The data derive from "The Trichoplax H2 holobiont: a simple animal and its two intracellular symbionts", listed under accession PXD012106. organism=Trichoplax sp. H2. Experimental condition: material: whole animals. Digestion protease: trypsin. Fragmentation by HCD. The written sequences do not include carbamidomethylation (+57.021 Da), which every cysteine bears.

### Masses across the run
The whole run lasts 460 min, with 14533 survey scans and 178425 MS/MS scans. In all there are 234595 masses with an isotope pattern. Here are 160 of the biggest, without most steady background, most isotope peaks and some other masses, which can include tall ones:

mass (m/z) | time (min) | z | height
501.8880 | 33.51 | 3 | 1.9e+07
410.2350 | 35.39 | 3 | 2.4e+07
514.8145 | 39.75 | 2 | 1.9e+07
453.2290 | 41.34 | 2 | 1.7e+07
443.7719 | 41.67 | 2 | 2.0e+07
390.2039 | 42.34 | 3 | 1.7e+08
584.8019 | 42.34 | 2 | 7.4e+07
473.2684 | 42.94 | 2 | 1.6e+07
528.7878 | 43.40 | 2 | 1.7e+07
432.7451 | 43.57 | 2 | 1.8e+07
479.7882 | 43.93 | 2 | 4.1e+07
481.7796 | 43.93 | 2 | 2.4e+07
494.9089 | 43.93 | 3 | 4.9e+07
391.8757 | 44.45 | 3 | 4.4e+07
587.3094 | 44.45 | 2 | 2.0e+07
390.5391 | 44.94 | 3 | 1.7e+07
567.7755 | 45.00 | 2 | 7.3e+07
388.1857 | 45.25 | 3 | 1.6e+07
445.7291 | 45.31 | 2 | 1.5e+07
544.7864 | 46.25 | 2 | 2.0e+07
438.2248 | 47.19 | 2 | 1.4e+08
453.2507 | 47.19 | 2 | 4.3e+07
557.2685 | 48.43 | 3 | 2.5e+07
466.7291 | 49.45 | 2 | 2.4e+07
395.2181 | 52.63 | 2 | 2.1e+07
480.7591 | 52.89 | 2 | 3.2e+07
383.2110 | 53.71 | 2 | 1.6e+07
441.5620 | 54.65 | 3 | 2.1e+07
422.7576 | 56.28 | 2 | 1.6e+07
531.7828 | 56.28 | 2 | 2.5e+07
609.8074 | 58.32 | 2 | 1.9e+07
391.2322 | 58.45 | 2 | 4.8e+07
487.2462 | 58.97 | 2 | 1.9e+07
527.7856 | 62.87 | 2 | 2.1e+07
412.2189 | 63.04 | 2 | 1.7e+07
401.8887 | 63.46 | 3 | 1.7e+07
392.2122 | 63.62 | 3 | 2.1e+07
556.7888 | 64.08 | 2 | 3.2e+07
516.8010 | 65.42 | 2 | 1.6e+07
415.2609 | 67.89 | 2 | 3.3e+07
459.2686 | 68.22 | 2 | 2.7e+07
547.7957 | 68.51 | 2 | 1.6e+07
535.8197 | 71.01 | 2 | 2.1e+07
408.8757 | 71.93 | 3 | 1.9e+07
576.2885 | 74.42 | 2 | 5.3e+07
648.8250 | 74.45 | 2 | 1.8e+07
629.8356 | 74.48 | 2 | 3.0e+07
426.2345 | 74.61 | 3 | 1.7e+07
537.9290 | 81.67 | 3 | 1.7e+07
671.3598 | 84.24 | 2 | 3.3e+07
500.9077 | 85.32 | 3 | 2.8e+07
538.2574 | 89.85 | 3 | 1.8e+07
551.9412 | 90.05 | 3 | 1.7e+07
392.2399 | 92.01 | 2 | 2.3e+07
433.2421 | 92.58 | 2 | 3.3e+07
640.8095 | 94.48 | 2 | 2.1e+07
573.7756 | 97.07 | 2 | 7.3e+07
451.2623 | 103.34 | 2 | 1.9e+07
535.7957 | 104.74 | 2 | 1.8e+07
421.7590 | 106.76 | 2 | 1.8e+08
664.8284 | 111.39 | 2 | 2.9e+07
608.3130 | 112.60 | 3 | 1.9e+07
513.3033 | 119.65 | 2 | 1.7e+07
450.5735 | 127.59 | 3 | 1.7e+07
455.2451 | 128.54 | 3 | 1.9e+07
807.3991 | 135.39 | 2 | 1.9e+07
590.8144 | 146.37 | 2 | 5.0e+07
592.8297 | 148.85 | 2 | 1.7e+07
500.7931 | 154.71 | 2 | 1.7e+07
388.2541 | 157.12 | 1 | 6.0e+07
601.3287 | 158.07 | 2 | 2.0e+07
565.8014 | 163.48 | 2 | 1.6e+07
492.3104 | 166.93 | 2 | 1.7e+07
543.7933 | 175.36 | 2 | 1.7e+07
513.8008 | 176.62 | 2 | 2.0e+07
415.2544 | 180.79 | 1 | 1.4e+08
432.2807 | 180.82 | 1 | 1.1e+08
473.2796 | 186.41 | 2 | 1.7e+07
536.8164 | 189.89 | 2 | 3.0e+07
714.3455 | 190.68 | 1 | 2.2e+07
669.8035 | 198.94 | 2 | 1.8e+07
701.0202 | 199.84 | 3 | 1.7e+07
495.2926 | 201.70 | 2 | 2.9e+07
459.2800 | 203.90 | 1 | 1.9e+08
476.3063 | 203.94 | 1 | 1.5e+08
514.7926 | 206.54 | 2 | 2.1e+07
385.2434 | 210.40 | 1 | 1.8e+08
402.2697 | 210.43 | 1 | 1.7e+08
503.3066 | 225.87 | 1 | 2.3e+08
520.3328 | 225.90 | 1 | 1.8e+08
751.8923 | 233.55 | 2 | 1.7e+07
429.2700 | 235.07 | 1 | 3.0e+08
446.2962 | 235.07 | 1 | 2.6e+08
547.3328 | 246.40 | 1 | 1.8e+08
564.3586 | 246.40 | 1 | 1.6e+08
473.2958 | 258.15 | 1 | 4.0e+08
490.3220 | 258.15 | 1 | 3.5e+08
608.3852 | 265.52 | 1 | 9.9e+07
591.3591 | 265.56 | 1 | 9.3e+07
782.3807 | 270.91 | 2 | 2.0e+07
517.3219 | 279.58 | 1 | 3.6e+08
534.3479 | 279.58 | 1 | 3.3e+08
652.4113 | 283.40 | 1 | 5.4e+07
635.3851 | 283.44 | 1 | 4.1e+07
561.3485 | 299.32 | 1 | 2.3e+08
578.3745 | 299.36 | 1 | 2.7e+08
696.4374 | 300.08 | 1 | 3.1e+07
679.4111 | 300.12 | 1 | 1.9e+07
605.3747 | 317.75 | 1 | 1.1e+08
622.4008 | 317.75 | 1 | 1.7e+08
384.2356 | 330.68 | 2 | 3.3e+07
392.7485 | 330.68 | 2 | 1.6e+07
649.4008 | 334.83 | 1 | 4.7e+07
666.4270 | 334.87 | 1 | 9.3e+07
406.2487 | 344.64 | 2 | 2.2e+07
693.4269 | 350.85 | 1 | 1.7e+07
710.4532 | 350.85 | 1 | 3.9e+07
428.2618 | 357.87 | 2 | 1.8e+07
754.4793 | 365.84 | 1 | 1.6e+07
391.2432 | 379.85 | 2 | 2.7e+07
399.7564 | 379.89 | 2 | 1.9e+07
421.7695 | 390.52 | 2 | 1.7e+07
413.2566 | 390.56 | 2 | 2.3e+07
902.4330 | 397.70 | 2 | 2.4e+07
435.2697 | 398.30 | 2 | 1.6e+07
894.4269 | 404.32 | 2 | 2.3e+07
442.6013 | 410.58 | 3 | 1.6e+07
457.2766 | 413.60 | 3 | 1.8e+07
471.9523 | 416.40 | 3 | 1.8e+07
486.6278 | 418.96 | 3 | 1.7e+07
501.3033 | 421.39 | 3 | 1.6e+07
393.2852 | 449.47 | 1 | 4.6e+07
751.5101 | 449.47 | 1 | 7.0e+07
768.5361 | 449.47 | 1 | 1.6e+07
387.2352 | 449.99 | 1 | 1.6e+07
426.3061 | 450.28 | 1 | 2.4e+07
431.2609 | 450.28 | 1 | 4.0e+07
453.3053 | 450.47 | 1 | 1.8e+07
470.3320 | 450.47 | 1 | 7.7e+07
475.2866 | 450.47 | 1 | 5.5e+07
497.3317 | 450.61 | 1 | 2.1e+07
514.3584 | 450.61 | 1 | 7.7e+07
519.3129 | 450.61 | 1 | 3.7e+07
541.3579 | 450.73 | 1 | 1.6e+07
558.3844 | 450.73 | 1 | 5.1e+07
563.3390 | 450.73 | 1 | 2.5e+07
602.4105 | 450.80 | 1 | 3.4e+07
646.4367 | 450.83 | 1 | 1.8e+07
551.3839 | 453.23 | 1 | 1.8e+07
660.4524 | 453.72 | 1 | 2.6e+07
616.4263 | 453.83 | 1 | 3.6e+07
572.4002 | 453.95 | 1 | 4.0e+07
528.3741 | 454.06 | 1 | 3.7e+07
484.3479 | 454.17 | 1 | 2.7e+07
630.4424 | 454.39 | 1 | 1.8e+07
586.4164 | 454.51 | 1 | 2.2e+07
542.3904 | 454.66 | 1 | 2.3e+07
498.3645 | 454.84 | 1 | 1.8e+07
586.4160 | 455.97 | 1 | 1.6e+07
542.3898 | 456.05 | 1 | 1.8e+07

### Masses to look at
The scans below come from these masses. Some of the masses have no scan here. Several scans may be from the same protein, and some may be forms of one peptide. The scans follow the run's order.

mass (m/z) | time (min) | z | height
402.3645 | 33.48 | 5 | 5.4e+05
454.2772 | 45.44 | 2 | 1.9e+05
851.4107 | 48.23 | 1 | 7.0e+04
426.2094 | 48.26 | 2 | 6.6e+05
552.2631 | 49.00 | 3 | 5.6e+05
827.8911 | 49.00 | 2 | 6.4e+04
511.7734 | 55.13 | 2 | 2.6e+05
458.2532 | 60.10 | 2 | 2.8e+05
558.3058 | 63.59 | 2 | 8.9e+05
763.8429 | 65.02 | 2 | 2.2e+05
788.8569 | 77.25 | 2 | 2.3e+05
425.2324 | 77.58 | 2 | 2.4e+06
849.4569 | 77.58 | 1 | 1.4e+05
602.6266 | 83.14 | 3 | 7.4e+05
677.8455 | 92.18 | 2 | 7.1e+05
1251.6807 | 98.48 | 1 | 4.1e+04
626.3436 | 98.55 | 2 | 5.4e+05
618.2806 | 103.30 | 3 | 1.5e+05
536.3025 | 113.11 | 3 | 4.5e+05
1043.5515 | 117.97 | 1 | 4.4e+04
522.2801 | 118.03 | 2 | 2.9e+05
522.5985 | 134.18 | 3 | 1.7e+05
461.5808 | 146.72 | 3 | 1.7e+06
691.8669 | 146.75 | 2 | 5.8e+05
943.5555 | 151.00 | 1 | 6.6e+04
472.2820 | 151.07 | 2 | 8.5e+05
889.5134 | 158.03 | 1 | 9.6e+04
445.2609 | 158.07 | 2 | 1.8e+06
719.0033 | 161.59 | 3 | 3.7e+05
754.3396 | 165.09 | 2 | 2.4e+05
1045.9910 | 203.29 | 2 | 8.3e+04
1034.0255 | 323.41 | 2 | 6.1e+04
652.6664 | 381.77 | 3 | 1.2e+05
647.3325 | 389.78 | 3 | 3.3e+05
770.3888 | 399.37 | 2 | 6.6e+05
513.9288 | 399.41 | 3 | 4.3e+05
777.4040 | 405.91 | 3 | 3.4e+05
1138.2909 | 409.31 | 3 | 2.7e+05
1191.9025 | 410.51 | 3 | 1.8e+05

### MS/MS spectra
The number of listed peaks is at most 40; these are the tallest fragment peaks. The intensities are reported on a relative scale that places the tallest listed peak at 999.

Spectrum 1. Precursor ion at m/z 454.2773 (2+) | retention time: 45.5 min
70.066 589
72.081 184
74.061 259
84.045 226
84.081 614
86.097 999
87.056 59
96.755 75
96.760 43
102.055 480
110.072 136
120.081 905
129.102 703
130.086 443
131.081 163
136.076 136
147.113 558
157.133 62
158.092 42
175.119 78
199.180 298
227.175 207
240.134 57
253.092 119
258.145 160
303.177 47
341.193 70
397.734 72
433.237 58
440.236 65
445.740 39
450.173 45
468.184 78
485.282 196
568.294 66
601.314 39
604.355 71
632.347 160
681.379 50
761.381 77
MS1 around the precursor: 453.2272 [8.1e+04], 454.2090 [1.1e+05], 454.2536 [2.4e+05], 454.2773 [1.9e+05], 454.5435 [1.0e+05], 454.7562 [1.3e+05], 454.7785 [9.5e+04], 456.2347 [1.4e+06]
Candidate: ILIQHQR
Est. probability: 99%
Protein: C2H2-type domain-containing protein (TRIADDRAFT_52848, B3RMI1, Trichoplax adhaerens)
Peak identities: y1 = 175.119; y2 = 303.177; y3 = 440.236; y4 = 568.294; y5 = 681.379; y5++ = 341.193; y6++ = 397.734; b2 = 227.175; y1-NH3 = 158.092; a2 = 199.180; imm. Q-NH3 = 84.045; imm. L/I = 86.097; imm. H = 110.072

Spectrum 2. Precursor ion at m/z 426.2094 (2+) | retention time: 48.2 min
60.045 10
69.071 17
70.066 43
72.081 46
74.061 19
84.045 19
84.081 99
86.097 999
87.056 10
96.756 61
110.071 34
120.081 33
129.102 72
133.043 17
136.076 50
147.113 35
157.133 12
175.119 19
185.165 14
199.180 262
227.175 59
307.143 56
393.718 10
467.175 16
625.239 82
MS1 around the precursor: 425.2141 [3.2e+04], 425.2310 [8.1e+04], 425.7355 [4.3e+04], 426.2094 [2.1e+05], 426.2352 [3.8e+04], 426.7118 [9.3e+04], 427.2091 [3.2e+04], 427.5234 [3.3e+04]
Candidate: ILSACCK
Est. probability: 95%
Protein: Syntaxin-binding protein 1 (TRIADDRAFT_20443, B3RPC7, Trichoplax adhaerens)
Peak identities: y1 = 147.113; y2 = 307.143; y3 = 467.175; y5 = 625.239; b2 = 227.175; y1-H2O = 129.102; a2 = 199.180; imm. S = 60.045; imm. K-NH3 = 84.081; imm. L/I = 86.097; imm. C(cam) = 133.043

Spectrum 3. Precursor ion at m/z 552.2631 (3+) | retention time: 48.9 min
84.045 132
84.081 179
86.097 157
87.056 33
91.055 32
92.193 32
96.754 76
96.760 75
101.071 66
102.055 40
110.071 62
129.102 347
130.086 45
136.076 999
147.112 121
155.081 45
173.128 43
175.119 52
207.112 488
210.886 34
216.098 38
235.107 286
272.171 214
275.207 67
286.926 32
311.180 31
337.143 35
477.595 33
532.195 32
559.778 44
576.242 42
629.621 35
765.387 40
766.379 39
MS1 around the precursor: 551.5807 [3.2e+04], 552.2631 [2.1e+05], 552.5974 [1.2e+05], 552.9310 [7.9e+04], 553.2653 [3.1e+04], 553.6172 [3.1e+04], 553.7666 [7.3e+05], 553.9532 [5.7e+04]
Candidate: YATNSGPAQTEMEKK
Est. probability: 90%
Protein: Syntaxin-binding protein 1 (TRIADDRAFT_20443, B3RPC7, Trichoplax adhaerens)
Peak identities: y1 = 147.112; y2 = 275.207; y10++ = 559.778; b2 = 235.107; y1-H2O = 129.102; y1-NH3 = 130.086; b6-H2O = 576.242; a2 = 207.112; int GP = 155.081; int TN = 216.098; imm. E-H2O = 84.045; imm. K-NH3 = 84.081; imm. N = 87.056; imm. Q = 101.071; imm. E = 102.055; imm. Y = 136.076

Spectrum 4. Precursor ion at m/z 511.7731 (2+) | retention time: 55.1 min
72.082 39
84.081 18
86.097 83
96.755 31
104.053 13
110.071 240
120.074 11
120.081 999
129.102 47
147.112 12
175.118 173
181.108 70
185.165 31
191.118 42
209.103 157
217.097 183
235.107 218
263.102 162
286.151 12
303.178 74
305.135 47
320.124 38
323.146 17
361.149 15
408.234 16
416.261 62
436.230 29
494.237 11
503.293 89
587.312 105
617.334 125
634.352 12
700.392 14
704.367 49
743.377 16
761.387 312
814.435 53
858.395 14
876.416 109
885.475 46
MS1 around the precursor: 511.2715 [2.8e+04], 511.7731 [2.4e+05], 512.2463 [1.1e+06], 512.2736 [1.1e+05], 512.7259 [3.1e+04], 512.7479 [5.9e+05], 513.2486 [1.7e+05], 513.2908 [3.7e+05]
Candidate: HANIPTVDR
Est. probability: 99%
Protein: Syntaxin-binding protein 1 (TRIADDRAFT_20443, B3RPC7, Trichoplax adhaerens)
Peak identities: y1 = 175.118; y5 = 587.312; y6 = 700.392; y7 = 814.435; y8 = 885.475; b2 = 209.103; b3 = 323.146; b4 = 436.230; b3-H2O = 305.135; a2 = 181.108; a4 = 408.234; imm. V = 72.082; imm. L/I = 86.097; imm. H = 110.071

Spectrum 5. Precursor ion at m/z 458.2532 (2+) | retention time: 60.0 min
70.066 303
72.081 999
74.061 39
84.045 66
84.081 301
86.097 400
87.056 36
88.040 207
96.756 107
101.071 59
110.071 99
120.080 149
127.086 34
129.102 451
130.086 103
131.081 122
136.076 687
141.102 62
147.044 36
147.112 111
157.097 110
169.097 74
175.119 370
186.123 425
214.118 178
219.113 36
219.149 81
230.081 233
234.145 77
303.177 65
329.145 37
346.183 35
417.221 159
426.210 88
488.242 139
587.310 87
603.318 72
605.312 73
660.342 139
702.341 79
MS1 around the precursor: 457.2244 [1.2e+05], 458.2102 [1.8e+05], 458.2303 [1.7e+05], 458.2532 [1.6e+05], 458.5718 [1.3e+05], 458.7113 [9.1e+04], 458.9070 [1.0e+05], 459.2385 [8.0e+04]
Candidate: VGVGSVAGGGR
Est. probability: 99%
Protein: histidine--tRNA ligase (TRIADDRAFT_58286, B3S1G9, Trichoplax adhaerens)
Peak identities: y1 = 175.119; y4 = 346.183; y5 = 417.221; y7 = 603.318; y8 = 660.342; b2 = 157.097; a2 = 129.102; int GVG = 214.118; imm. V = 72.081

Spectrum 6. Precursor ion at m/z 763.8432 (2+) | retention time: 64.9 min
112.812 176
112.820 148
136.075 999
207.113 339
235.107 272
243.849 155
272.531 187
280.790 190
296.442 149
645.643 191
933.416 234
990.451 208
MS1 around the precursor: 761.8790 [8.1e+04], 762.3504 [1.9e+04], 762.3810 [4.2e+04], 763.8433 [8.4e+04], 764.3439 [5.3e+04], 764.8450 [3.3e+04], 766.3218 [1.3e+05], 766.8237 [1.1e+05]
Candidate: YATNSGPAQTEMEK
Est. probability: 60%
Other candidates: none of these, 40%
Protein: Syntaxin-binding protein 1 (TRIADDRAFT_20443, B3RPC7, Trichoplax adhaerens), if the peptide is right
Peak identities: y8 = 933.416; y9 = 990.451; b2 = 235.107; a2 = 207.113; imm. Y = 136.075

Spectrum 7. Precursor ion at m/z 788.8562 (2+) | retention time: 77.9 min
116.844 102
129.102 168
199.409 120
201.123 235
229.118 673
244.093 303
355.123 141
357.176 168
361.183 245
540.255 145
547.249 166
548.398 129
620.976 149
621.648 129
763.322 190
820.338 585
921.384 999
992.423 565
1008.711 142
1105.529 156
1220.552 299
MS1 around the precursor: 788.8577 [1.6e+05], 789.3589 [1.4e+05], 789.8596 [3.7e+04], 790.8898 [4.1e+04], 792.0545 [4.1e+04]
Candidate: VEQDLATGTDADGER
Est. probability: 99%
Protein: Syntaxin-binding protein 1 (TRIADDRAFT_20443, B3RPC7, Trichoplax adhaerens)
Peak identities: y3 = 361.183; y5 = 547.249; y7 = 763.322; y8 = 820.338; y9 = 921.384; y10 = 992.423; y11 = 1105.529; y12 = 1220.552; b2 = 229.118; b3 = 357.176; a2 = 201.123; int QD = 244.093

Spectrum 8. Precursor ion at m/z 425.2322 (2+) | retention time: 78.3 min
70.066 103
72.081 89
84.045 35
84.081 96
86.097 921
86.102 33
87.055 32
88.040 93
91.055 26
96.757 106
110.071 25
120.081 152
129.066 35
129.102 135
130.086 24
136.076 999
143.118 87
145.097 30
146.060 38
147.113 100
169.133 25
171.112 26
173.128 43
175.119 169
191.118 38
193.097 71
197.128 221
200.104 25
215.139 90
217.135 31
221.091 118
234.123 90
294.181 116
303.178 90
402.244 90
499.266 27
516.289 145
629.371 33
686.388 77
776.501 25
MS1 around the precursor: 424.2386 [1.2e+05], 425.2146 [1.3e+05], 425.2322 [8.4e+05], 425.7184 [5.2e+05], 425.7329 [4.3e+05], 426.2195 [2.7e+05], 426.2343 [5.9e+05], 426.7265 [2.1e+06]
Candidate: YGLNVQR
Est. probability: 99%
Protein: Small ribosomal subunit protein uS14 (TRIADDRAFT_36841, B3SEA9, Trichoplax adhaerens)
Peak identities: y1 = 175.119; y2 = 303.178; y3 = 402.244; y4 = 516.289; y5 = 629.371; y6 = 686.388; b2 = 221.091; y4-NH3 = 499.266; a2 = 193.097; int GL-CO = 143.118; int GL = 171.112; imm. V = 72.081; imm. Q-NH3 = 84.045; imm. L/I = 86.097; imm. N = 87.055; imm. Y = 136.076

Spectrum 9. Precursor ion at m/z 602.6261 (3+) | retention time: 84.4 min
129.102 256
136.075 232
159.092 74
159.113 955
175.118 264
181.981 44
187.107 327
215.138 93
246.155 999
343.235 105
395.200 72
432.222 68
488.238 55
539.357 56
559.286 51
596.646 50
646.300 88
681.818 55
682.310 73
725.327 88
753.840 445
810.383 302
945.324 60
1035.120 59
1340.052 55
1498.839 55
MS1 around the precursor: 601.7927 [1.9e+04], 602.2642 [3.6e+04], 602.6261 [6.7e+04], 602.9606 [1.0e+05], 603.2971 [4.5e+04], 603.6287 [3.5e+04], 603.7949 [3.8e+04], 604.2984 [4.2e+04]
Candidate: unassigned

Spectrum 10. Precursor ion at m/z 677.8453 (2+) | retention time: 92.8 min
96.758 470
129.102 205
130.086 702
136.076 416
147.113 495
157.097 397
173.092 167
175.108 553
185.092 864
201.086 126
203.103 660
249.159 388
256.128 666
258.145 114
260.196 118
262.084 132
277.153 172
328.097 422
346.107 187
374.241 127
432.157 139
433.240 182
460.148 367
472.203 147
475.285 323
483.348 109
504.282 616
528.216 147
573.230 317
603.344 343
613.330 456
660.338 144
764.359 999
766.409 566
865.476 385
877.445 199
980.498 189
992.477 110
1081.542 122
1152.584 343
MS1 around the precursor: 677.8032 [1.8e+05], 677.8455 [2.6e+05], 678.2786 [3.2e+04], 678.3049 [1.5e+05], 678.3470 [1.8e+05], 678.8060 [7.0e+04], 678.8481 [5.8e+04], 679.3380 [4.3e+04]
Candidate: TTATDVYVASAQK
Est. probability: 99%
Protein: histidine--tRNA ligase (TRIADDRAFT_58286, B3S1G9, Trichoplax adhaerens)
Peak identities: y1 = 147.113; y4 = 433.240; y5 = 504.282; y6 = 603.344; y7 = 766.409; y8 = 865.476; y9 = 980.498; y10 = 1081.542; y11 = 1152.584; b2 = 203.103; y1-H2O = 129.102; y1-NH3 = 130.086; y2-NH3 = 258.145; b2-H2O = 185.092; b3-H2O = 256.128; b5-H2O = 472.203; a2 = 175.108; int TA = 173.092; imm. Y = 136.076
Probably mixed in: ESM(ox)NICETNLK/2 at m/z 677.80, with y2 = 260.196; y3 = 374.241; y4 = 475.285; y6 = 764.359; y7 = 877.445

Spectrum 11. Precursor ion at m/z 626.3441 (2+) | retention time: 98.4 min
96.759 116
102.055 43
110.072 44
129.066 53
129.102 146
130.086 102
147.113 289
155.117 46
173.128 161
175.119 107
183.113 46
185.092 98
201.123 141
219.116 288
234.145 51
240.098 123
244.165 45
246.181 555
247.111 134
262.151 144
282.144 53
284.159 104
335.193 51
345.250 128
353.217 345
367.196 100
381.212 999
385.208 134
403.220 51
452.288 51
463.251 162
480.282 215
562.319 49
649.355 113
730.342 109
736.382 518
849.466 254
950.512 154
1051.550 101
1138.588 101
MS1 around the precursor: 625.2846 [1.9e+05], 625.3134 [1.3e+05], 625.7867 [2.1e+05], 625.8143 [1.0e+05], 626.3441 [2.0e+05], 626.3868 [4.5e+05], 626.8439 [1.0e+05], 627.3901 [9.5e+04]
Candidate: ISTTISSVGATSK
Est. probability: 99%
Protein: C2H2-type domain-containing protein (TRIADDRAFT_52848, B3RMI1, Trichoplax adhaerens)
Peak identities: y1 = 147.113; y2 = 234.145; y3 = 335.193; y5 = 463.251; y6 = 562.319; y7 = 649.355; y8 = 736.382; y9 = 849.466; y10 = 950.512; y11 = 1051.550; y12 = 1138.588; b2 = 201.123; b4 = 403.220; y1-H2O = 129.102; y1-NH3 = 130.086; b2-H2O = 183.113; b3-H2O = 284.159; b4-H2O = 385.208; a2 = 173.128

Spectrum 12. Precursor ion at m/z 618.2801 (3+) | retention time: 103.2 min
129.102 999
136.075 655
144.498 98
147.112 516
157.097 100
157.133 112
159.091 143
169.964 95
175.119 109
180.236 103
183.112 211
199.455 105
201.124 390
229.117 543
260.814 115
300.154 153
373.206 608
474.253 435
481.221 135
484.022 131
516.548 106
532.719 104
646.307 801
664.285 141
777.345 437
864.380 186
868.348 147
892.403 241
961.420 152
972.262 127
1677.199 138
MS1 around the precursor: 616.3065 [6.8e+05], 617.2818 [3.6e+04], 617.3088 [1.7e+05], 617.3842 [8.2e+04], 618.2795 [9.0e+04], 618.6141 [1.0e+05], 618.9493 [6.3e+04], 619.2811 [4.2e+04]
Candidate: LDAYKADDPSMGDTPEK
Est. probability: 99%
Protein: Syntaxin-binding protein 1 (TRIADDRAFT_20443, B3RPC7, Trichoplax adhaerens)
Peak identities: y1 = 147.112; y3 = 373.206; y4 = 474.253; y6 = 646.307; y7 = 777.345; y8 = 864.380; y9 = 961.420; y9++ = 481.221; b2 = 229.117; b3 = 300.154; b8 = 892.403; y1-H2O = 129.102; a2 = 201.124; imm. Y = 136.075

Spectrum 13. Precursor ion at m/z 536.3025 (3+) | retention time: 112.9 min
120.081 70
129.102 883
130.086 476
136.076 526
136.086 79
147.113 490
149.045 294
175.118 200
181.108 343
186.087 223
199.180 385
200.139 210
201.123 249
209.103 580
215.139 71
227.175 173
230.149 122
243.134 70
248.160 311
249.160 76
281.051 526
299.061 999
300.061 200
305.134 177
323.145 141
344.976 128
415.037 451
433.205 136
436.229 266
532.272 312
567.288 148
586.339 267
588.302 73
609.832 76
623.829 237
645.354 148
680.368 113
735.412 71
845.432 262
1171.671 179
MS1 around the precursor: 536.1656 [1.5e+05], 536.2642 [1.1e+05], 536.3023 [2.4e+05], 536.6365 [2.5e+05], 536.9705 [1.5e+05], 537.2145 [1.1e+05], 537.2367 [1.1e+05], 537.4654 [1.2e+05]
Against scan 4, the neutral mass is about 584.35 Da heavier. Recurring here: that scan's b2, b3 and b4. Moved by the same mass: that scan's y5 to 1171.671 (y10 here).
Candidate: HANIPTVDREIITK
Est. probability: 99%
Protein: Syntaxin-binding protein 1 (TRIADDRAFT_20443, B3RPC7, Trichoplax adhaerens)
Peak identities: y1 = 147.113; y2 = 248.160; y10 = 1171.671; y10++ = 586.339; y13++ = 735.412; b2 = 209.103; b3 = 323.145; b4 = 436.229; b10++ = 567.288; b11++ = 623.829; b12++ = 680.368; y1-H2O = 129.102; y1-NH3 = 130.086; y2-H2O = 230.149; b3-H2O = 305.134; a2 = 181.108

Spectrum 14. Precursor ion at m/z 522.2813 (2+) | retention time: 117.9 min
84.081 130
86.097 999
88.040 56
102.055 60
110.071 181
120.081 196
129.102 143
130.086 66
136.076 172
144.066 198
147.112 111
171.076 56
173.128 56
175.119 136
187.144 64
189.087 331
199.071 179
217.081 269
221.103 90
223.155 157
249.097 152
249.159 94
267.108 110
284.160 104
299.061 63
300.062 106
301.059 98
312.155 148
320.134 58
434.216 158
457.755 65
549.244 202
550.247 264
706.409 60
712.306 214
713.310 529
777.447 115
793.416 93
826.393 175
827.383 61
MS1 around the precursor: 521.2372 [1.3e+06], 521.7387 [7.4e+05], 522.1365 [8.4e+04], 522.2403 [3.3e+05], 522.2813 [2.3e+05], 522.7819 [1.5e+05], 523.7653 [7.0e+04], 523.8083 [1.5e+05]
Candidate: EHALEIGFK
Est. probability: 99%
Protein: Small ribosomal subunit protein uS14 (TRIADDRAFT_36841, B3SEA9, Trichoplax adhaerens)
Peak identities: y1 = 147.112; y6 = 706.409; y7 = 777.447; y8++ = 457.755; b2 = 267.108; y1-H2O = 129.102; y1-NH3 = 130.086; b2-H2O = 249.097; b3-H2O = 320.134; a1 = 102.055; imm. K-NH3 = 84.081; imm. L/I = 86.097; imm. H = 110.071; imm. F = 120.081

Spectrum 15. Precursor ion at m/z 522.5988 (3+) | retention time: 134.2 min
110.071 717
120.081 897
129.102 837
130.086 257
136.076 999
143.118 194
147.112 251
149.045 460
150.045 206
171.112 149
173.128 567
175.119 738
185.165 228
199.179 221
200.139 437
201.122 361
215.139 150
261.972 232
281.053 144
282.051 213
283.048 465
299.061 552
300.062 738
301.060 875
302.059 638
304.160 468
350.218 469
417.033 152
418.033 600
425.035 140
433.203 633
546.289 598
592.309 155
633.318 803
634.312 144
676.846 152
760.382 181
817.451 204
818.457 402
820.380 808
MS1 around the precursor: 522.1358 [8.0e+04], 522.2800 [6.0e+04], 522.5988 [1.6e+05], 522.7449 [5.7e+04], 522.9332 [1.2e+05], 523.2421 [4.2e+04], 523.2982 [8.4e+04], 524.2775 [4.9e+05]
Candidate: LVHPEEDISLEER
Est. probability: 99%
Protein: C2H2-type domain-containing protein (TRIADDRAFT_52848, B3RMI1, Trichoplax adhaerens)
Peak identities: y1 = 175.119; y2 = 304.160; y3 = 433.203; y4 = 546.289; y5 = 633.318; b3 = 350.218; b7 = 820.380; a2 = 185.165; imm. H = 110.071

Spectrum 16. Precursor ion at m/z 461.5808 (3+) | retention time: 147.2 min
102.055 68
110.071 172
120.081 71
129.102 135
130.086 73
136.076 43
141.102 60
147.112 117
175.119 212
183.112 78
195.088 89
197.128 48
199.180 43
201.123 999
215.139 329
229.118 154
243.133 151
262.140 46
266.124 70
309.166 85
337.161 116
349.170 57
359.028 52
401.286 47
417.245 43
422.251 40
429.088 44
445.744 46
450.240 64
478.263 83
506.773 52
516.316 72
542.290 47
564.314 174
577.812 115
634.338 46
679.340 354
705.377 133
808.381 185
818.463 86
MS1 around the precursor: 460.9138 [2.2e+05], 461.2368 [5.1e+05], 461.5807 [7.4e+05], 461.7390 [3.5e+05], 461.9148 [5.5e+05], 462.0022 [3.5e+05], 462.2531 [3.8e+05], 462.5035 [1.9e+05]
Candidate: DLAAGHIAALTSDK
Est. probability: 99%
Protein: NAD-dependent epimerase/dehydratase domain-containing protein (TRIADDRAFT_50972, B3S9S3, Trichoplax adhaerens)
Peak identities: y1 = 147.112; y2 = 262.140; y3 = 349.170; y6 = 634.338; y7 = 705.377; y8 = 818.463; y9++ = 478.263; y10++ = 506.773; y11++ = 542.290; y12++ = 577.812; b2 = 229.118; y1-H2O = 129.102; y1-NH3 = 130.086; a2 = 201.123; int GH = 195.088; int LT-H2O = 197.128; int LT = 215.139; int AGH = 266.124; int AAGH = 337.161; imm. H = 110.071

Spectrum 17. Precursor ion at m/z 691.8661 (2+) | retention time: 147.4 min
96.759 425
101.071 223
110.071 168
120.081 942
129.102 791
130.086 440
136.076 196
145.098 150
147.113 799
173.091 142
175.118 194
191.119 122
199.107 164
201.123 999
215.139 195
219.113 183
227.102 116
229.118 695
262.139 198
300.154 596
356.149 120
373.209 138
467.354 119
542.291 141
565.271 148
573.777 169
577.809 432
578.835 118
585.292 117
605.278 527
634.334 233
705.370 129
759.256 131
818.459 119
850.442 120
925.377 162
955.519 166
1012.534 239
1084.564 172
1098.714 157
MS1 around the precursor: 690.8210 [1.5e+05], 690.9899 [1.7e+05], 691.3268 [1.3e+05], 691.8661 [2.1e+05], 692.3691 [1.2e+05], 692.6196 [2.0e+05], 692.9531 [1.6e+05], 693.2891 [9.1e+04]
The same neutral mass as scan 16, at another charge and at about the same time. Recurring here: that scan's b2, y1, y2, y6, y7, y8, y11++ and y12++.
Candidate: DLAAGHIAALTSDK
Est. probability: 99%
Protein: NAD-dependent epimerase/dehydratase domain-containing protein (TRIADDRAFT_50972, B3S9S3, Trichoplax adhaerens)
Peak identities: y1 = 147.113; y2 = 262.139; y6 = 634.334; y7 = 705.370; y8 = 818.459; y9 = 955.519; y10 = 1012.534; y11++ = 542.291; y12++ = 577.809; b2 = 229.118; b3 = 300.154; b6 = 565.271; y1-H2O = 129.102; y1-NH3 = 130.086; a2 = 201.123; int LT = 215.139; int ALTS = 373.209; imm. H = 110.071

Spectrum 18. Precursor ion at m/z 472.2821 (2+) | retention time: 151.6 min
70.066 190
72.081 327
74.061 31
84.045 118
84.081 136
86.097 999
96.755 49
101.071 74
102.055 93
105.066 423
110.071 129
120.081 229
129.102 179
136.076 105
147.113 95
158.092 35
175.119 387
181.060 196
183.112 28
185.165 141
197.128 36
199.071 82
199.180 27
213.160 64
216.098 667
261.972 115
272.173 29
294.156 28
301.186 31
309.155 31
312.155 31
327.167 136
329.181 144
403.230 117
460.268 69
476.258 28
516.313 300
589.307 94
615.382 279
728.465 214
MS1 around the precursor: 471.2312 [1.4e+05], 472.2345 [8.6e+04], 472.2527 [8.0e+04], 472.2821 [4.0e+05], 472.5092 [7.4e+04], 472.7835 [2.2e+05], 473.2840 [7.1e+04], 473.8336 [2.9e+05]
Candidate: SQLVILDR
Est. probability: 99%
Protein: Syntaxin-binding protein 1 (TRIADDRAFT_20443, B3RPC7, Trichoplax adhaerens)
Peak identities: y1 = 175.119; y3 = 403.230; y4 = 516.313; y5 = 615.382; y6 = 728.465; b2 = 216.098; b3 = 329.181; y1-NH3 = 158.092; b2-NH3 = 199.071; b3-NH3 = 312.155; a3 = 301.186; int LV-CO = 185.165; int LV = 213.160; imm. V = 72.081; imm. Q-NH3 = 84.045; imm. L/I = 86.097; imm. Q = 101.071

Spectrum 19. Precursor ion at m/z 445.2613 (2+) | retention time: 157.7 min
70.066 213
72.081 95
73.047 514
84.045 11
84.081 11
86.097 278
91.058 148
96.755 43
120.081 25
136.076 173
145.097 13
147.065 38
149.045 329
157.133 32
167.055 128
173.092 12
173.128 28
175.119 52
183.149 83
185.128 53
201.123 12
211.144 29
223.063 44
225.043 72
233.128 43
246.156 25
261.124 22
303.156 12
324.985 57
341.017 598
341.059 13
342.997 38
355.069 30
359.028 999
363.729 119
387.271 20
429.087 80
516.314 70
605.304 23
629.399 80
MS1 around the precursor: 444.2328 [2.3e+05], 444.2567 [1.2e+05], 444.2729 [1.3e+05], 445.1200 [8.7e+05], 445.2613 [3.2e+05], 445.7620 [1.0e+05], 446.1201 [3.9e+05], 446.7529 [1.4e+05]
Candidate: YPIELVR
Est. probability: 99%
Protein: NAD-dependent epimerase/dehydratase domain-containing protein (TRIADDRAFT_50972, B3S9S3, Trichoplax adhaerens)
Peak identities: y1 = 175.119; y3 = 387.271; y4 = 516.314; y5 = 629.399; y6++ = 363.729; b2 = 261.124; a2 = 233.128; imm. P = 70.066; imm. V = 72.081; imm. E-H2O = 84.045; imm. L/I = 86.097; imm. Y = 136.076

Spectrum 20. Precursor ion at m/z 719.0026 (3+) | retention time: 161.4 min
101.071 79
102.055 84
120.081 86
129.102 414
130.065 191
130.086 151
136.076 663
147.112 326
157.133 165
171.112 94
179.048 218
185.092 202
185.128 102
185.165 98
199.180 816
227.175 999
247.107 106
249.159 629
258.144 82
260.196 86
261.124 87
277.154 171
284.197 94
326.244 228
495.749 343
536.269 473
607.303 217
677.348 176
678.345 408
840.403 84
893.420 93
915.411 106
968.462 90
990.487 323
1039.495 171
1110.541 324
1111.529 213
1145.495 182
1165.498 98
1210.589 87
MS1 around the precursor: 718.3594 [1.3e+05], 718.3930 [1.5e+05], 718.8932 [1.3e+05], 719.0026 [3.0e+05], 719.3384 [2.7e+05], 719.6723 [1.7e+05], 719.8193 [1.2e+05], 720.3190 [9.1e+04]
Candidate: LYNEKDWTDPSQAAPYEK
Est. probability: 90%
Protein: NAD-dependent epimerase/dehydratase domain-containing protein (TRIADDRAFT_50972, B3S9S3, Trichoplax adhaerens)
Peak identities: y1 = 147.112; y4 = 536.269; y5 = 607.303; y6 = 678.345; y8 = 893.420; y9 = 990.487; y9++ = 495.749; b2 = 277.154; b9 = 1165.498; y1-H2O = 129.102; y1-NH3 = 130.086; y2-H2O = 258.144; a2 = 249.159; int PS = 185.092; int PY = 261.124; imm. Q = 101.071; imm. E = 102.055; imm. Y = 136.076
Probably mixed in: ILVAAQYSNTDIK/2 at m/z 718.39, with b2 = 227.175; y2 = 260.196; b3 = 326.244; y6 = 677.348; y7 = 840.403; y8 = 968.462; y9 = 1039.495; y10 = 1110.541

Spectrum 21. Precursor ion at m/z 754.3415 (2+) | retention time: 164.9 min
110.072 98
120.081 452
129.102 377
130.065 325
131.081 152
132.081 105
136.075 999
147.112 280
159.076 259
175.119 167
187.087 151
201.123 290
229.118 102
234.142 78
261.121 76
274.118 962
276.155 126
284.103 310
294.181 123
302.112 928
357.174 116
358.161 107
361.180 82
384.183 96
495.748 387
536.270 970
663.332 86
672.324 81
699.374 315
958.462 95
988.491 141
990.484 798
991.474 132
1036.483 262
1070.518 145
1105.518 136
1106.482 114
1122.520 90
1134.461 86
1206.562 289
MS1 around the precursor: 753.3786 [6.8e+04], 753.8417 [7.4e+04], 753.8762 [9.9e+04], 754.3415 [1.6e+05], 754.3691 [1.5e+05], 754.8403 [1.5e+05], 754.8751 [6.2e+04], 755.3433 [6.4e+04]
Compared with scan 20, the neutral mass is about 647.32 Da lighter. Shared peaks include that scan's y1, y4, y9 and y9++.
Candidate: DWTDPSQAAPYEK
Est. probability: 99%
Protein: NAD-dependent epimerase/dehydratase domain-containing protein (TRIADDRAFT_50972, B3S9S3, Trichoplax adhaerens)
Peak identities: y1 = 147.112; y2 = 276.155; y4 = 536.270; y9 = 990.484; y9++ = 495.748; y10 = 1105.518; y11 = 1206.562; b2 = 302.112; y1-H2O = 129.102; b2-H2O = 284.103; a2 = 274.118; int PY = 261.121; imm. Y = 136.075

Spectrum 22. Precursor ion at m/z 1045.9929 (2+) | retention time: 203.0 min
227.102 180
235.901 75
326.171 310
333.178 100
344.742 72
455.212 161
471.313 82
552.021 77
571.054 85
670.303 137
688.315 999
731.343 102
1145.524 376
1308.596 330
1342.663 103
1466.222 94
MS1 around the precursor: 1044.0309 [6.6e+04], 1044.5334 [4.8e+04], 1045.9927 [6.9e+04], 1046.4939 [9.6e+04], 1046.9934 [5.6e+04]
Candidate: TNPEVEIYGTEGIPEEDAK
Est. probability: 90%
Protein: C2H2-type domain-containing protein (TRIADDRAFT_52848, B3RMI1, Trichoplax adhaerens)
Peak identities: y3 = 333.178; y6 = 688.315; y11 = 1145.524; y12 = 1308.596; b6 = 670.303; int PE = 227.102; int PEV = 326.171; int PEVE = 455.212

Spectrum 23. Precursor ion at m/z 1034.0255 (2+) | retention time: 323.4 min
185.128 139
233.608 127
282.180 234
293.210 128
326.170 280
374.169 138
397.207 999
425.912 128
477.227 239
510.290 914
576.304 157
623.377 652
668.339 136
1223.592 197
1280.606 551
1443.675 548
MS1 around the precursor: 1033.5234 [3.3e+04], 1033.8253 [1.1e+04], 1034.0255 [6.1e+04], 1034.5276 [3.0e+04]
Candidate: none found

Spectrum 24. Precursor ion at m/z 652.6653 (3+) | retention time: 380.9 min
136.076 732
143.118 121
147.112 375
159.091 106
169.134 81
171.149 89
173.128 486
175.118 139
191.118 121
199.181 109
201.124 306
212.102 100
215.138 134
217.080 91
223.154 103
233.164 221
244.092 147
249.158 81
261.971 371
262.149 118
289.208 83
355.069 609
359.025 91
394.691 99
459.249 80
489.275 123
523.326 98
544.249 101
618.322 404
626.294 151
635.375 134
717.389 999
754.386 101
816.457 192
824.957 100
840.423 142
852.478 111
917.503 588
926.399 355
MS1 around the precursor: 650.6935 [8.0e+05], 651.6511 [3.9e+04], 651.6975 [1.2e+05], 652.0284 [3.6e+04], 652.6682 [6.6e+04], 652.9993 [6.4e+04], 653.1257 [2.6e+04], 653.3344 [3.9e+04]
Candidate: M(ox)HELVNEGITVVENLSR
Est. probability: 99%
Protein: Syntaxin-binding protein 1 (TRIADDRAFT_20443, B3RPC7, Trichoplax adhaerens)
Peak identities: y1 = 175.118; y2 = 262.149; y4 = 489.275; y5 = 618.322; y6 = 717.389; y7 = 816.457; y8 = 917.503; y8++ = 459.249; b5 = 626.294; b8 = 926.399

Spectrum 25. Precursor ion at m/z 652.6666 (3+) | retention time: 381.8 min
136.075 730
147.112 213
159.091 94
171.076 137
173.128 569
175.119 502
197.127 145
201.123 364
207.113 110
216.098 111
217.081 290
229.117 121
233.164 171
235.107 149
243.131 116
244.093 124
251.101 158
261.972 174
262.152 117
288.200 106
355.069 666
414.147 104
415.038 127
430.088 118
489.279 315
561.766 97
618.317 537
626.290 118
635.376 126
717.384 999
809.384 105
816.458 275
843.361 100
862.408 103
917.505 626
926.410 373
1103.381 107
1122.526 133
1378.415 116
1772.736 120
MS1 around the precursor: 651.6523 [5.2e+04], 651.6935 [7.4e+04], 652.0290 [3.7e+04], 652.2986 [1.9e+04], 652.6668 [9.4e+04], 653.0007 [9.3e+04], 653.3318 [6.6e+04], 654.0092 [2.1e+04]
Same precursor as scan 24. Shared peaks include that scan's b8, y1, y2, y4, y5, y6, y7 and y8.
Candidate: M(ox)HELVNEGITVVENLSR
Est. probability: 99%
Protein: Syntaxin-binding protein 1 (TRIADDRAFT_20443, B3RPC7, Trichoplax adhaerens)
Peak identities: y1 = 175.119; y2 = 262.152; y4 = 489.279; y5 = 618.317; y6 = 717.384; y7 = 816.458; y8 = 917.505; b3 = 414.147; b5 = 626.290; b8 = 926.410; b8-CH4SO = 862.408; b10-H2O = 1122.526; b10-H2O++ = 561.766; int TV-CO = 173.128; int TV = 201.123; int NE-CO = 216.098; int VE = 229.117; int NE = 244.093

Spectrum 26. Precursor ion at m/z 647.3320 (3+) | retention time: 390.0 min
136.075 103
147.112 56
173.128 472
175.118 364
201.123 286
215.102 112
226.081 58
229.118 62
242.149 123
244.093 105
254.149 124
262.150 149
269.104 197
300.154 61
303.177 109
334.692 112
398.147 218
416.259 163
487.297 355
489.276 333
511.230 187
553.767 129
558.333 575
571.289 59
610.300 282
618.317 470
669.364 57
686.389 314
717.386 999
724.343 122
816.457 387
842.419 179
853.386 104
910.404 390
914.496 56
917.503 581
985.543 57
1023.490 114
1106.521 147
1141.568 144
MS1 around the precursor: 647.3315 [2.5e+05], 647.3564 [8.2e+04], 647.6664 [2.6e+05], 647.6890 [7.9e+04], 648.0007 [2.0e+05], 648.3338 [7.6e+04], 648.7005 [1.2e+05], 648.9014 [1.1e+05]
Against scan 24, the neutral mass is about 16.00 Da lighter. Shared peaks include that scan's y1, y2, y4, y5, y6, y7 and y8. Moved by the same mass: that scan's b5 to 610.300, b8 to 910.404.
Candidate: MHELVNEGITVVENLSR
Est. probability: 99%
Protein: Syntaxin-binding protein 1 (TRIADDRAFT_20443, B3RPC7, Trichoplax adhaerens)
Peak identities: y1 = 175.118; y2 = 262.150; y4 = 489.276; y5 = 618.317; y6 = 717.386; y7 = 816.457; y8 = 917.503; b2 = 269.104; b3 = 398.147; b4 = 511.230; b5 = 610.300; b6 = 724.343; b7 = 853.386; b8 = 910.404; b9 = 1023.490; b10-H2O = 1106.521; b10-H2O++ = 553.767; int TV-CO = 173.128; int TV = 201.123; int NE-H2O = 226.081; int VE = 229.118; int NE = 244.093; int EGI = 300.154

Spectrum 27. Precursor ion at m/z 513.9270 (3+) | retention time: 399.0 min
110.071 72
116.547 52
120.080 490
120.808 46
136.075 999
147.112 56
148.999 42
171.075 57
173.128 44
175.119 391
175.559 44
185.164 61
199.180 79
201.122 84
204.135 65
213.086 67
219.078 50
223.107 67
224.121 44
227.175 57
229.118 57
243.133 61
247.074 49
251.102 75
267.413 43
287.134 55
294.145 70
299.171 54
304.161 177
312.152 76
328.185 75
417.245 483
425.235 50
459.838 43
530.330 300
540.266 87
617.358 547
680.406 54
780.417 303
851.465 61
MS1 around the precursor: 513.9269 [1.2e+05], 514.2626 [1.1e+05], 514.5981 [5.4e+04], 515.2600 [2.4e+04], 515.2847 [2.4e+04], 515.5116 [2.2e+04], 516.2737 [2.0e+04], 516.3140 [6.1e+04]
Candidate: ETVIDMAYSLIER
Est. probability: 99%
Protein: NAD-dependent epimerase/dehydratase domain-containing protein (TRIADDRAFT_50972, B3S9S3, Trichoplax adhaerens)
Peak identities: y1 = 175.119; y2 = 304.161; y3 = 417.245; y4 = 530.330; y5 = 617.358; y6 = 780.417; y7 = 851.465; y2-NH3 = 287.134; b2-H2O = 213.086; b3-H2O = 312.152; b4-H2O = 425.235; b5-H2O = 540.266; int TV-CO = 173.128; int LI-CO = 199.180; int TV = 201.122; int DM-CO = 219.078; int YS-CO = 223.107; int LI = 227.175; int ID = 229.118; int IE = 243.133; int DM = 247.074; int YS = 251.102; int VID = 328.185; imm. Y = 136.075

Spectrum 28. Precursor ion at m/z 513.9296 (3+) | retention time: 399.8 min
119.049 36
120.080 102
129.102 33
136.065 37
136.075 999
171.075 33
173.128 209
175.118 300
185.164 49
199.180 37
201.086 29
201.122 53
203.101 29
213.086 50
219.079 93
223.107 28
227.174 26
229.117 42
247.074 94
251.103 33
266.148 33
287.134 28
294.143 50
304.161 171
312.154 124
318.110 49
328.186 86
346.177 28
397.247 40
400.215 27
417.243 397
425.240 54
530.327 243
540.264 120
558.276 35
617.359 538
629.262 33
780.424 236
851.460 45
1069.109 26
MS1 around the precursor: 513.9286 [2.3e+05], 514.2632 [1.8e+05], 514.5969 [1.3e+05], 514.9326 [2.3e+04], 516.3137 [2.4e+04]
The same precursor as scan 27. Shared peaks include scan 27's y1, y2, y3, y4, y5, y6 and y7.
Candidate: ETVIDMAYSLIER
Est. probability: 99%
Protein: NAD-dependent epimerase/dehydratase domain-containing protein (TRIADDRAFT_50972, B3S9S3, Trichoplax adhaerens)
Peak identities: y1 = 175.118; y2 = 304.161; y3 = 417.243; y4 = 530.327; y5 = 617.359; y6 = 780.424; y7 = 851.460; b5 = 558.276; y2-NH3 = 287.134; y3-NH3 = 400.215; b2-H2O = 213.086; b3-H2O = 312.154; b4-H2O = 425.240; b5-H2O = 540.264; a2 = 203.101; int TV-CO = 173.128; int LI-CO = 199.180; int TV = 201.122; int DM-CO = 219.079; int YS-CO = 223.107; int LI = 227.174; int ID = 229.117; int DM = 247.074; int YS = 251.103; int DMA = 318.110; int VID = 328.186; imm. Y = 136.075

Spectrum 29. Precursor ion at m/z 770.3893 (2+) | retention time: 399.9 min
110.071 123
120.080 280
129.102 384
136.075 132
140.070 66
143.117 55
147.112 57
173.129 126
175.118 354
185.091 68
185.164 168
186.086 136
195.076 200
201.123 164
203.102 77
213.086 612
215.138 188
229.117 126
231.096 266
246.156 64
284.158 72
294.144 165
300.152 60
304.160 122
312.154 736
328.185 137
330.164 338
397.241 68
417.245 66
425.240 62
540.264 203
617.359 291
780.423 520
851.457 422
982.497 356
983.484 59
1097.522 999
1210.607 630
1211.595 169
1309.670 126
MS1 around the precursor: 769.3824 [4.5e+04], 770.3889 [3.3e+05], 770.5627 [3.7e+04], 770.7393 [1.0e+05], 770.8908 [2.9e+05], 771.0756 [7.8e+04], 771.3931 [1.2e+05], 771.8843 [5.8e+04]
The same neutral mass as scan 28, at another charge and at about the same time. Shared peaks include scan 28's y1, y2, y3, y5, y6 and y7.
Candidate: ETVIDMAYSLIER
Est. probability: 99%
Protein: NAD-dependent epimerase/dehydratase domain-containing protein (TRIADDRAFT_50972, B3S9S3, Trichoplax adhaerens)
Peak identities: y1 = 175.118; y2 = 304.160; y3 = 417.245; y5 = 617.359; y6 = 780.423; y7 = 851.457; y8 = 982.497; y9 = 1097.522; y10 = 1210.607; y11 = 1309.670; b2 = 231.096; b3 = 330.164; b2-H2O = 213.086; b3-H2O = 312.154; b4-H2O = 425.240; b5-H2O = 540.264; a2 = 203.102; int TV-CO = 173.129; int TV = 201.123; int ID = 229.117; int VID = 328.185; imm. Y = 136.075

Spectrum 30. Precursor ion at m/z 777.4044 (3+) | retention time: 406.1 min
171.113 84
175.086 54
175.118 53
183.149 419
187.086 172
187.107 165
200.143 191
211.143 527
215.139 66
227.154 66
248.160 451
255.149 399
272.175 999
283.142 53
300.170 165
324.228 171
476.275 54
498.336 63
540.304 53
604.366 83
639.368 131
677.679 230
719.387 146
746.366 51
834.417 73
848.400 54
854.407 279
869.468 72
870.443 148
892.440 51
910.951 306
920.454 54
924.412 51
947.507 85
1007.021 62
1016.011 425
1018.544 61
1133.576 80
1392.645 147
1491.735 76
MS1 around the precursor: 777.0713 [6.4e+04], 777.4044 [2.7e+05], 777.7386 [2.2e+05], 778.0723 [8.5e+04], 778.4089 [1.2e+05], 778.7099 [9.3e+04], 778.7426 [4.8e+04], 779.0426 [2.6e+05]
Candidate: WIPLITDVMQDAIDDKLDTK
Est. probability: 99%
Protein: Syntaxin-binding protein 1 (TRIADDRAFT_20443, B3RPC7, Trichoplax adhaerens)
Peak identities: y2 = 248.160; y4 = 476.275; y5 = 604.366; y6 = 719.387; y7 = 834.417; y8 = 947.507; y9 = 1018.544; y10 = 1133.576; y12 = 1392.645; y13 = 1491.735; y13++ = 746.366; y15++ = 854.407; y16++ = 910.951; y18++ = 1016.011; y18+++ = 677.679; b2 = 300.170; y18-H2O++ = 1007.021; a2 = 272.175; int IP-CO = 183.149; int IP = 211.143; int IT = 215.139; int IPL = 324.228; int PLITD = 540.304; int PLITDV = 639.368

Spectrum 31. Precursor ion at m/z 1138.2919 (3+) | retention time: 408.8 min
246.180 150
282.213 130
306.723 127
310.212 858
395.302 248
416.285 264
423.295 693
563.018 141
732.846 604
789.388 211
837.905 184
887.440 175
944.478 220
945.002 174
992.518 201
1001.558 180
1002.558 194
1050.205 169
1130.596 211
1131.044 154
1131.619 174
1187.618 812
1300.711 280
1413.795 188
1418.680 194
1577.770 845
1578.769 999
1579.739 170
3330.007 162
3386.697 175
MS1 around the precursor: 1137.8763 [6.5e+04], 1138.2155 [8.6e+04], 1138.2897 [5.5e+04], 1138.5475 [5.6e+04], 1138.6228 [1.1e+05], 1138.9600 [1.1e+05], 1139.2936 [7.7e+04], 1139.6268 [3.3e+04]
Candidate: LLNQLQHCEVNDIPLVIIIGESELQQGIVK
Est. probability: 90%
Protein: histidine--tRNA ligase (TRIADDRAFT_58286, B3S1G9, Trichoplax adhaerens)
Peak identities: y2 = 246.180; y4 = 416.285; y9 = 1001.558; y10 = 1130.596; y11 = 1187.618; y12 = 1300.711; y13 = 1413.795; b12++ = 732.846; b13 = 1577.770; b13++ = 789.388; int PLV = 310.212; int IPLV = 423.295; y9 iso1 = 1002.558; b13 iso1 = 1578.769

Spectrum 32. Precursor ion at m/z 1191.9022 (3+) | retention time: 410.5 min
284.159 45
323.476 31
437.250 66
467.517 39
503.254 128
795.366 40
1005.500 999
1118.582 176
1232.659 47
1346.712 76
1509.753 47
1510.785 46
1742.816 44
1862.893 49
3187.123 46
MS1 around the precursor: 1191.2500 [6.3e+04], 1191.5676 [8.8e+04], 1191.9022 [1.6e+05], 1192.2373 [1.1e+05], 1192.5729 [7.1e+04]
Candidate: GFDPVSPILHECYFQAMAYDLLPIENDVYR via the M+1 peak
Est. probability: 60%
Other candidates: none of these, 40%
Protein: Syntaxin-binding protein 1 (TRIADDRAFT_20443, B3RPC7, Trichoplax adhaerens), if the peptide is right
Peak identities: y3 = 437.250; y6 = 795.366; y8 = 1005.500; y8++ = 503.254; y9 = 1118.582; y11 = 1346.712; y12 = 1509.753; int PVS = 284.159

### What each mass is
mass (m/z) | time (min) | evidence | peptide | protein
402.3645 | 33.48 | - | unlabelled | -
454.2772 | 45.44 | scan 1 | ILIQHQR | C2H2-type domain-containing protein (B3RMI1)
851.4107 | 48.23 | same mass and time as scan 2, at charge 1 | ILSACCK | Syntaxin-binding protein 1 (B3RPC7)
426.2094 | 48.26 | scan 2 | ILSACCK | Syntaxin-binding protein 1 (B3RPC7)
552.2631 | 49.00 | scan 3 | YATNSGPAQTEMEKK | Syntaxin-binding protein 1 (B3RPC7)
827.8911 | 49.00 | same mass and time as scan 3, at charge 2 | YATNSGPAQTEMEKK | Syntaxin-binding protein 1 (B3RPC7)
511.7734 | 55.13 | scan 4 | HANIPTVDR | Syntaxin-binding protein 1 (B3RPC7)
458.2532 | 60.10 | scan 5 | VGVGSVAGGGR | histidine--tRNA ligase (B3S1G9)
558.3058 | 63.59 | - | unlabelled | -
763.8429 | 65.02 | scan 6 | YATNSGPAQTEMEK (uncertain) | Syntaxin-binding protein 1 (B3RPC7), if the peptide is right
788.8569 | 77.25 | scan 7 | VEQDLATGTDADGER | Syntaxin-binding protein 1 (B3RPC7)
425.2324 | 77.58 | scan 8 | YGLNVQR | Small ribosomal subunit protein uS14 (B3SEA9)
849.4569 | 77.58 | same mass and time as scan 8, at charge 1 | YGLNVQR | Small ribosomal subunit protein uS14 (B3SEA9)
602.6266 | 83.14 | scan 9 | unlabelled | -
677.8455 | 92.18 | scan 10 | TTATDVYVASAQK | histidine--tRNA ligase (B3S1G9)
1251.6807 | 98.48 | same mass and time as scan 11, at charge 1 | ISTTISSVGATSK | C2H2-type domain-containing protein (B3RMI1)
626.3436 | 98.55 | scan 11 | ISTTISSVGATSK | C2H2-type domain-containing protein (B3RMI1)
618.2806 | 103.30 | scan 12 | LDAYKADDPSMGDTPEK | Syntaxin-binding protein 1 (B3RPC7)
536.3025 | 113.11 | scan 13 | HANIPTVDREIITK | Syntaxin-binding protein 1 (B3RPC7)
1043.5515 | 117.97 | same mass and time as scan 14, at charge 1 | EHALEIGFK | Small ribosomal subunit protein uS14 (B3SEA9)
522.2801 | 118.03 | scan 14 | EHALEIGFK | Small ribosomal subunit protein uS14 (B3SEA9)
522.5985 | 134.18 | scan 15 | LVHPEEDISLEER | C2H2-type domain-containing protein (B3RMI1)
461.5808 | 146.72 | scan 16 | DLAAGHIAALTSDK | NAD-dependent epimerase/dehydratase domain-containing protein (B3S9S3)
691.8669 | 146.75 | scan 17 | DLAAGHIAALTSDK | NAD-dependent epimerase/dehydratase domain-containing protein (B3S9S3)
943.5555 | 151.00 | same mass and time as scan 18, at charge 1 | SQLVILDR | Syntaxin-binding protein 1 (B3RPC7)
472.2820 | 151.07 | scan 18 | SQLVILDR | Syntaxin-binding protein 1 (B3RPC7)
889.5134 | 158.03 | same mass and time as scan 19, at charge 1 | YPIELVR | NAD-dependent epimerase/dehydratase domain-containing protein (B3S9S3)
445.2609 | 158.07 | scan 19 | YPIELVR | NAD-dependent epimerase/dehydratase domain-containing protein (B3S9S3)
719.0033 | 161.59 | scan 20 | LYNEKDWTDPSQAAPYEK | NAD-dependent epimerase/dehydratase domain-containing protein (B3S9S3)
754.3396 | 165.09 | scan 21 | DWTDPSQAAPYEK | NAD-dependent epimerase/dehydratase domain-containing protein (B3S9S3)
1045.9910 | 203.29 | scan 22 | TNPEVEIYGTEGIPEEDAK | C2H2-type domain-containing protein (B3RMI1)
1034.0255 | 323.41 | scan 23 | unlabelled | -
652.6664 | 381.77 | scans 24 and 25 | M(ox)HELVNEGITVVENLSR | Syntaxin-binding protein 1 (B3RPC7)
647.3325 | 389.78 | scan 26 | MHELVNEGITVVENLSR | Syntaxin-binding protein 1 (B3RPC7)
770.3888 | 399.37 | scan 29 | ETVIDMAYSLIER | NAD-dependent epimerase/dehydratase domain-containing protein (B3S9S3)
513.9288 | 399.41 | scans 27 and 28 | ETVIDMAYSLIER | NAD-dependent epimerase/dehydratase domain-containing protein (B3S9S3)
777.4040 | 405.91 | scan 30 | WIPLITDVMQDAIDDKLDTK | Syntaxin-binding protein 1 (B3RPC7)
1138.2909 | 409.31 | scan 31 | LLNQLQHCEVNDIPLVIIIGESELQQGIVK | histidine--tRNA ligase (B3S1G9)
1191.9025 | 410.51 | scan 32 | GFDPVSPILHECYFQAMAYDLLPIENDVYR via the M+1 peak (uncertain) | Syntaxin-binding protein 1 (B3RPC7), if the peptide is right

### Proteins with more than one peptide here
- Scans 1, 11, 15 and 22: 4 peptides of C2H2-type domain-containing protein (TRIADDRAFT_52848, B3RMI1, Trichoplax adhaerens). These scans cover residues 20-26, 68-86 and 270-295 of its 346 residues.
- Scans 2, 3, 4, 7, 12, 13, 18, 24, 25, 26 and 30: 9 peptides of Syntaxin-binding protein 1 (TRIADDRAFT_20443, B3RPC7, Trichoplax adhaerens). These scans cover residues 31-54, 199-215, 218-225, 256-270, 360-374, 421-434 and 469-488 of its 577 residues. Scans 6 and 32 may belong here too.
- Scans 5, 10 and 31: 3 peptides of histidine--tRNA ligase (TRIADDRAFT_58286, B3S1G9, Trichoplax adhaerens). These scans cover residues 332-342, 383-395 and 425-454 of its 484 residues.
- Scans 8 and 14: 2 peptides of Small ribosomal subunit protein uS14 (TRIADDRAFT_36841, B3SEA9, Trichoplax adhaerens). These scans cover residues 34-40 and 45-53 of its 56 residues.
- Scans 16, 17, 19, 20, 21, 27, 28 and 29: 5 peptides of NAD-dependent epimerase/dehydratase domain-containing protein (TRIADDRAFT_50972, B3S9S3, Trichoplax adhaerens). These scans cover residues 59-65, 146-163, 234-247 and 331-343 of its 358 residues.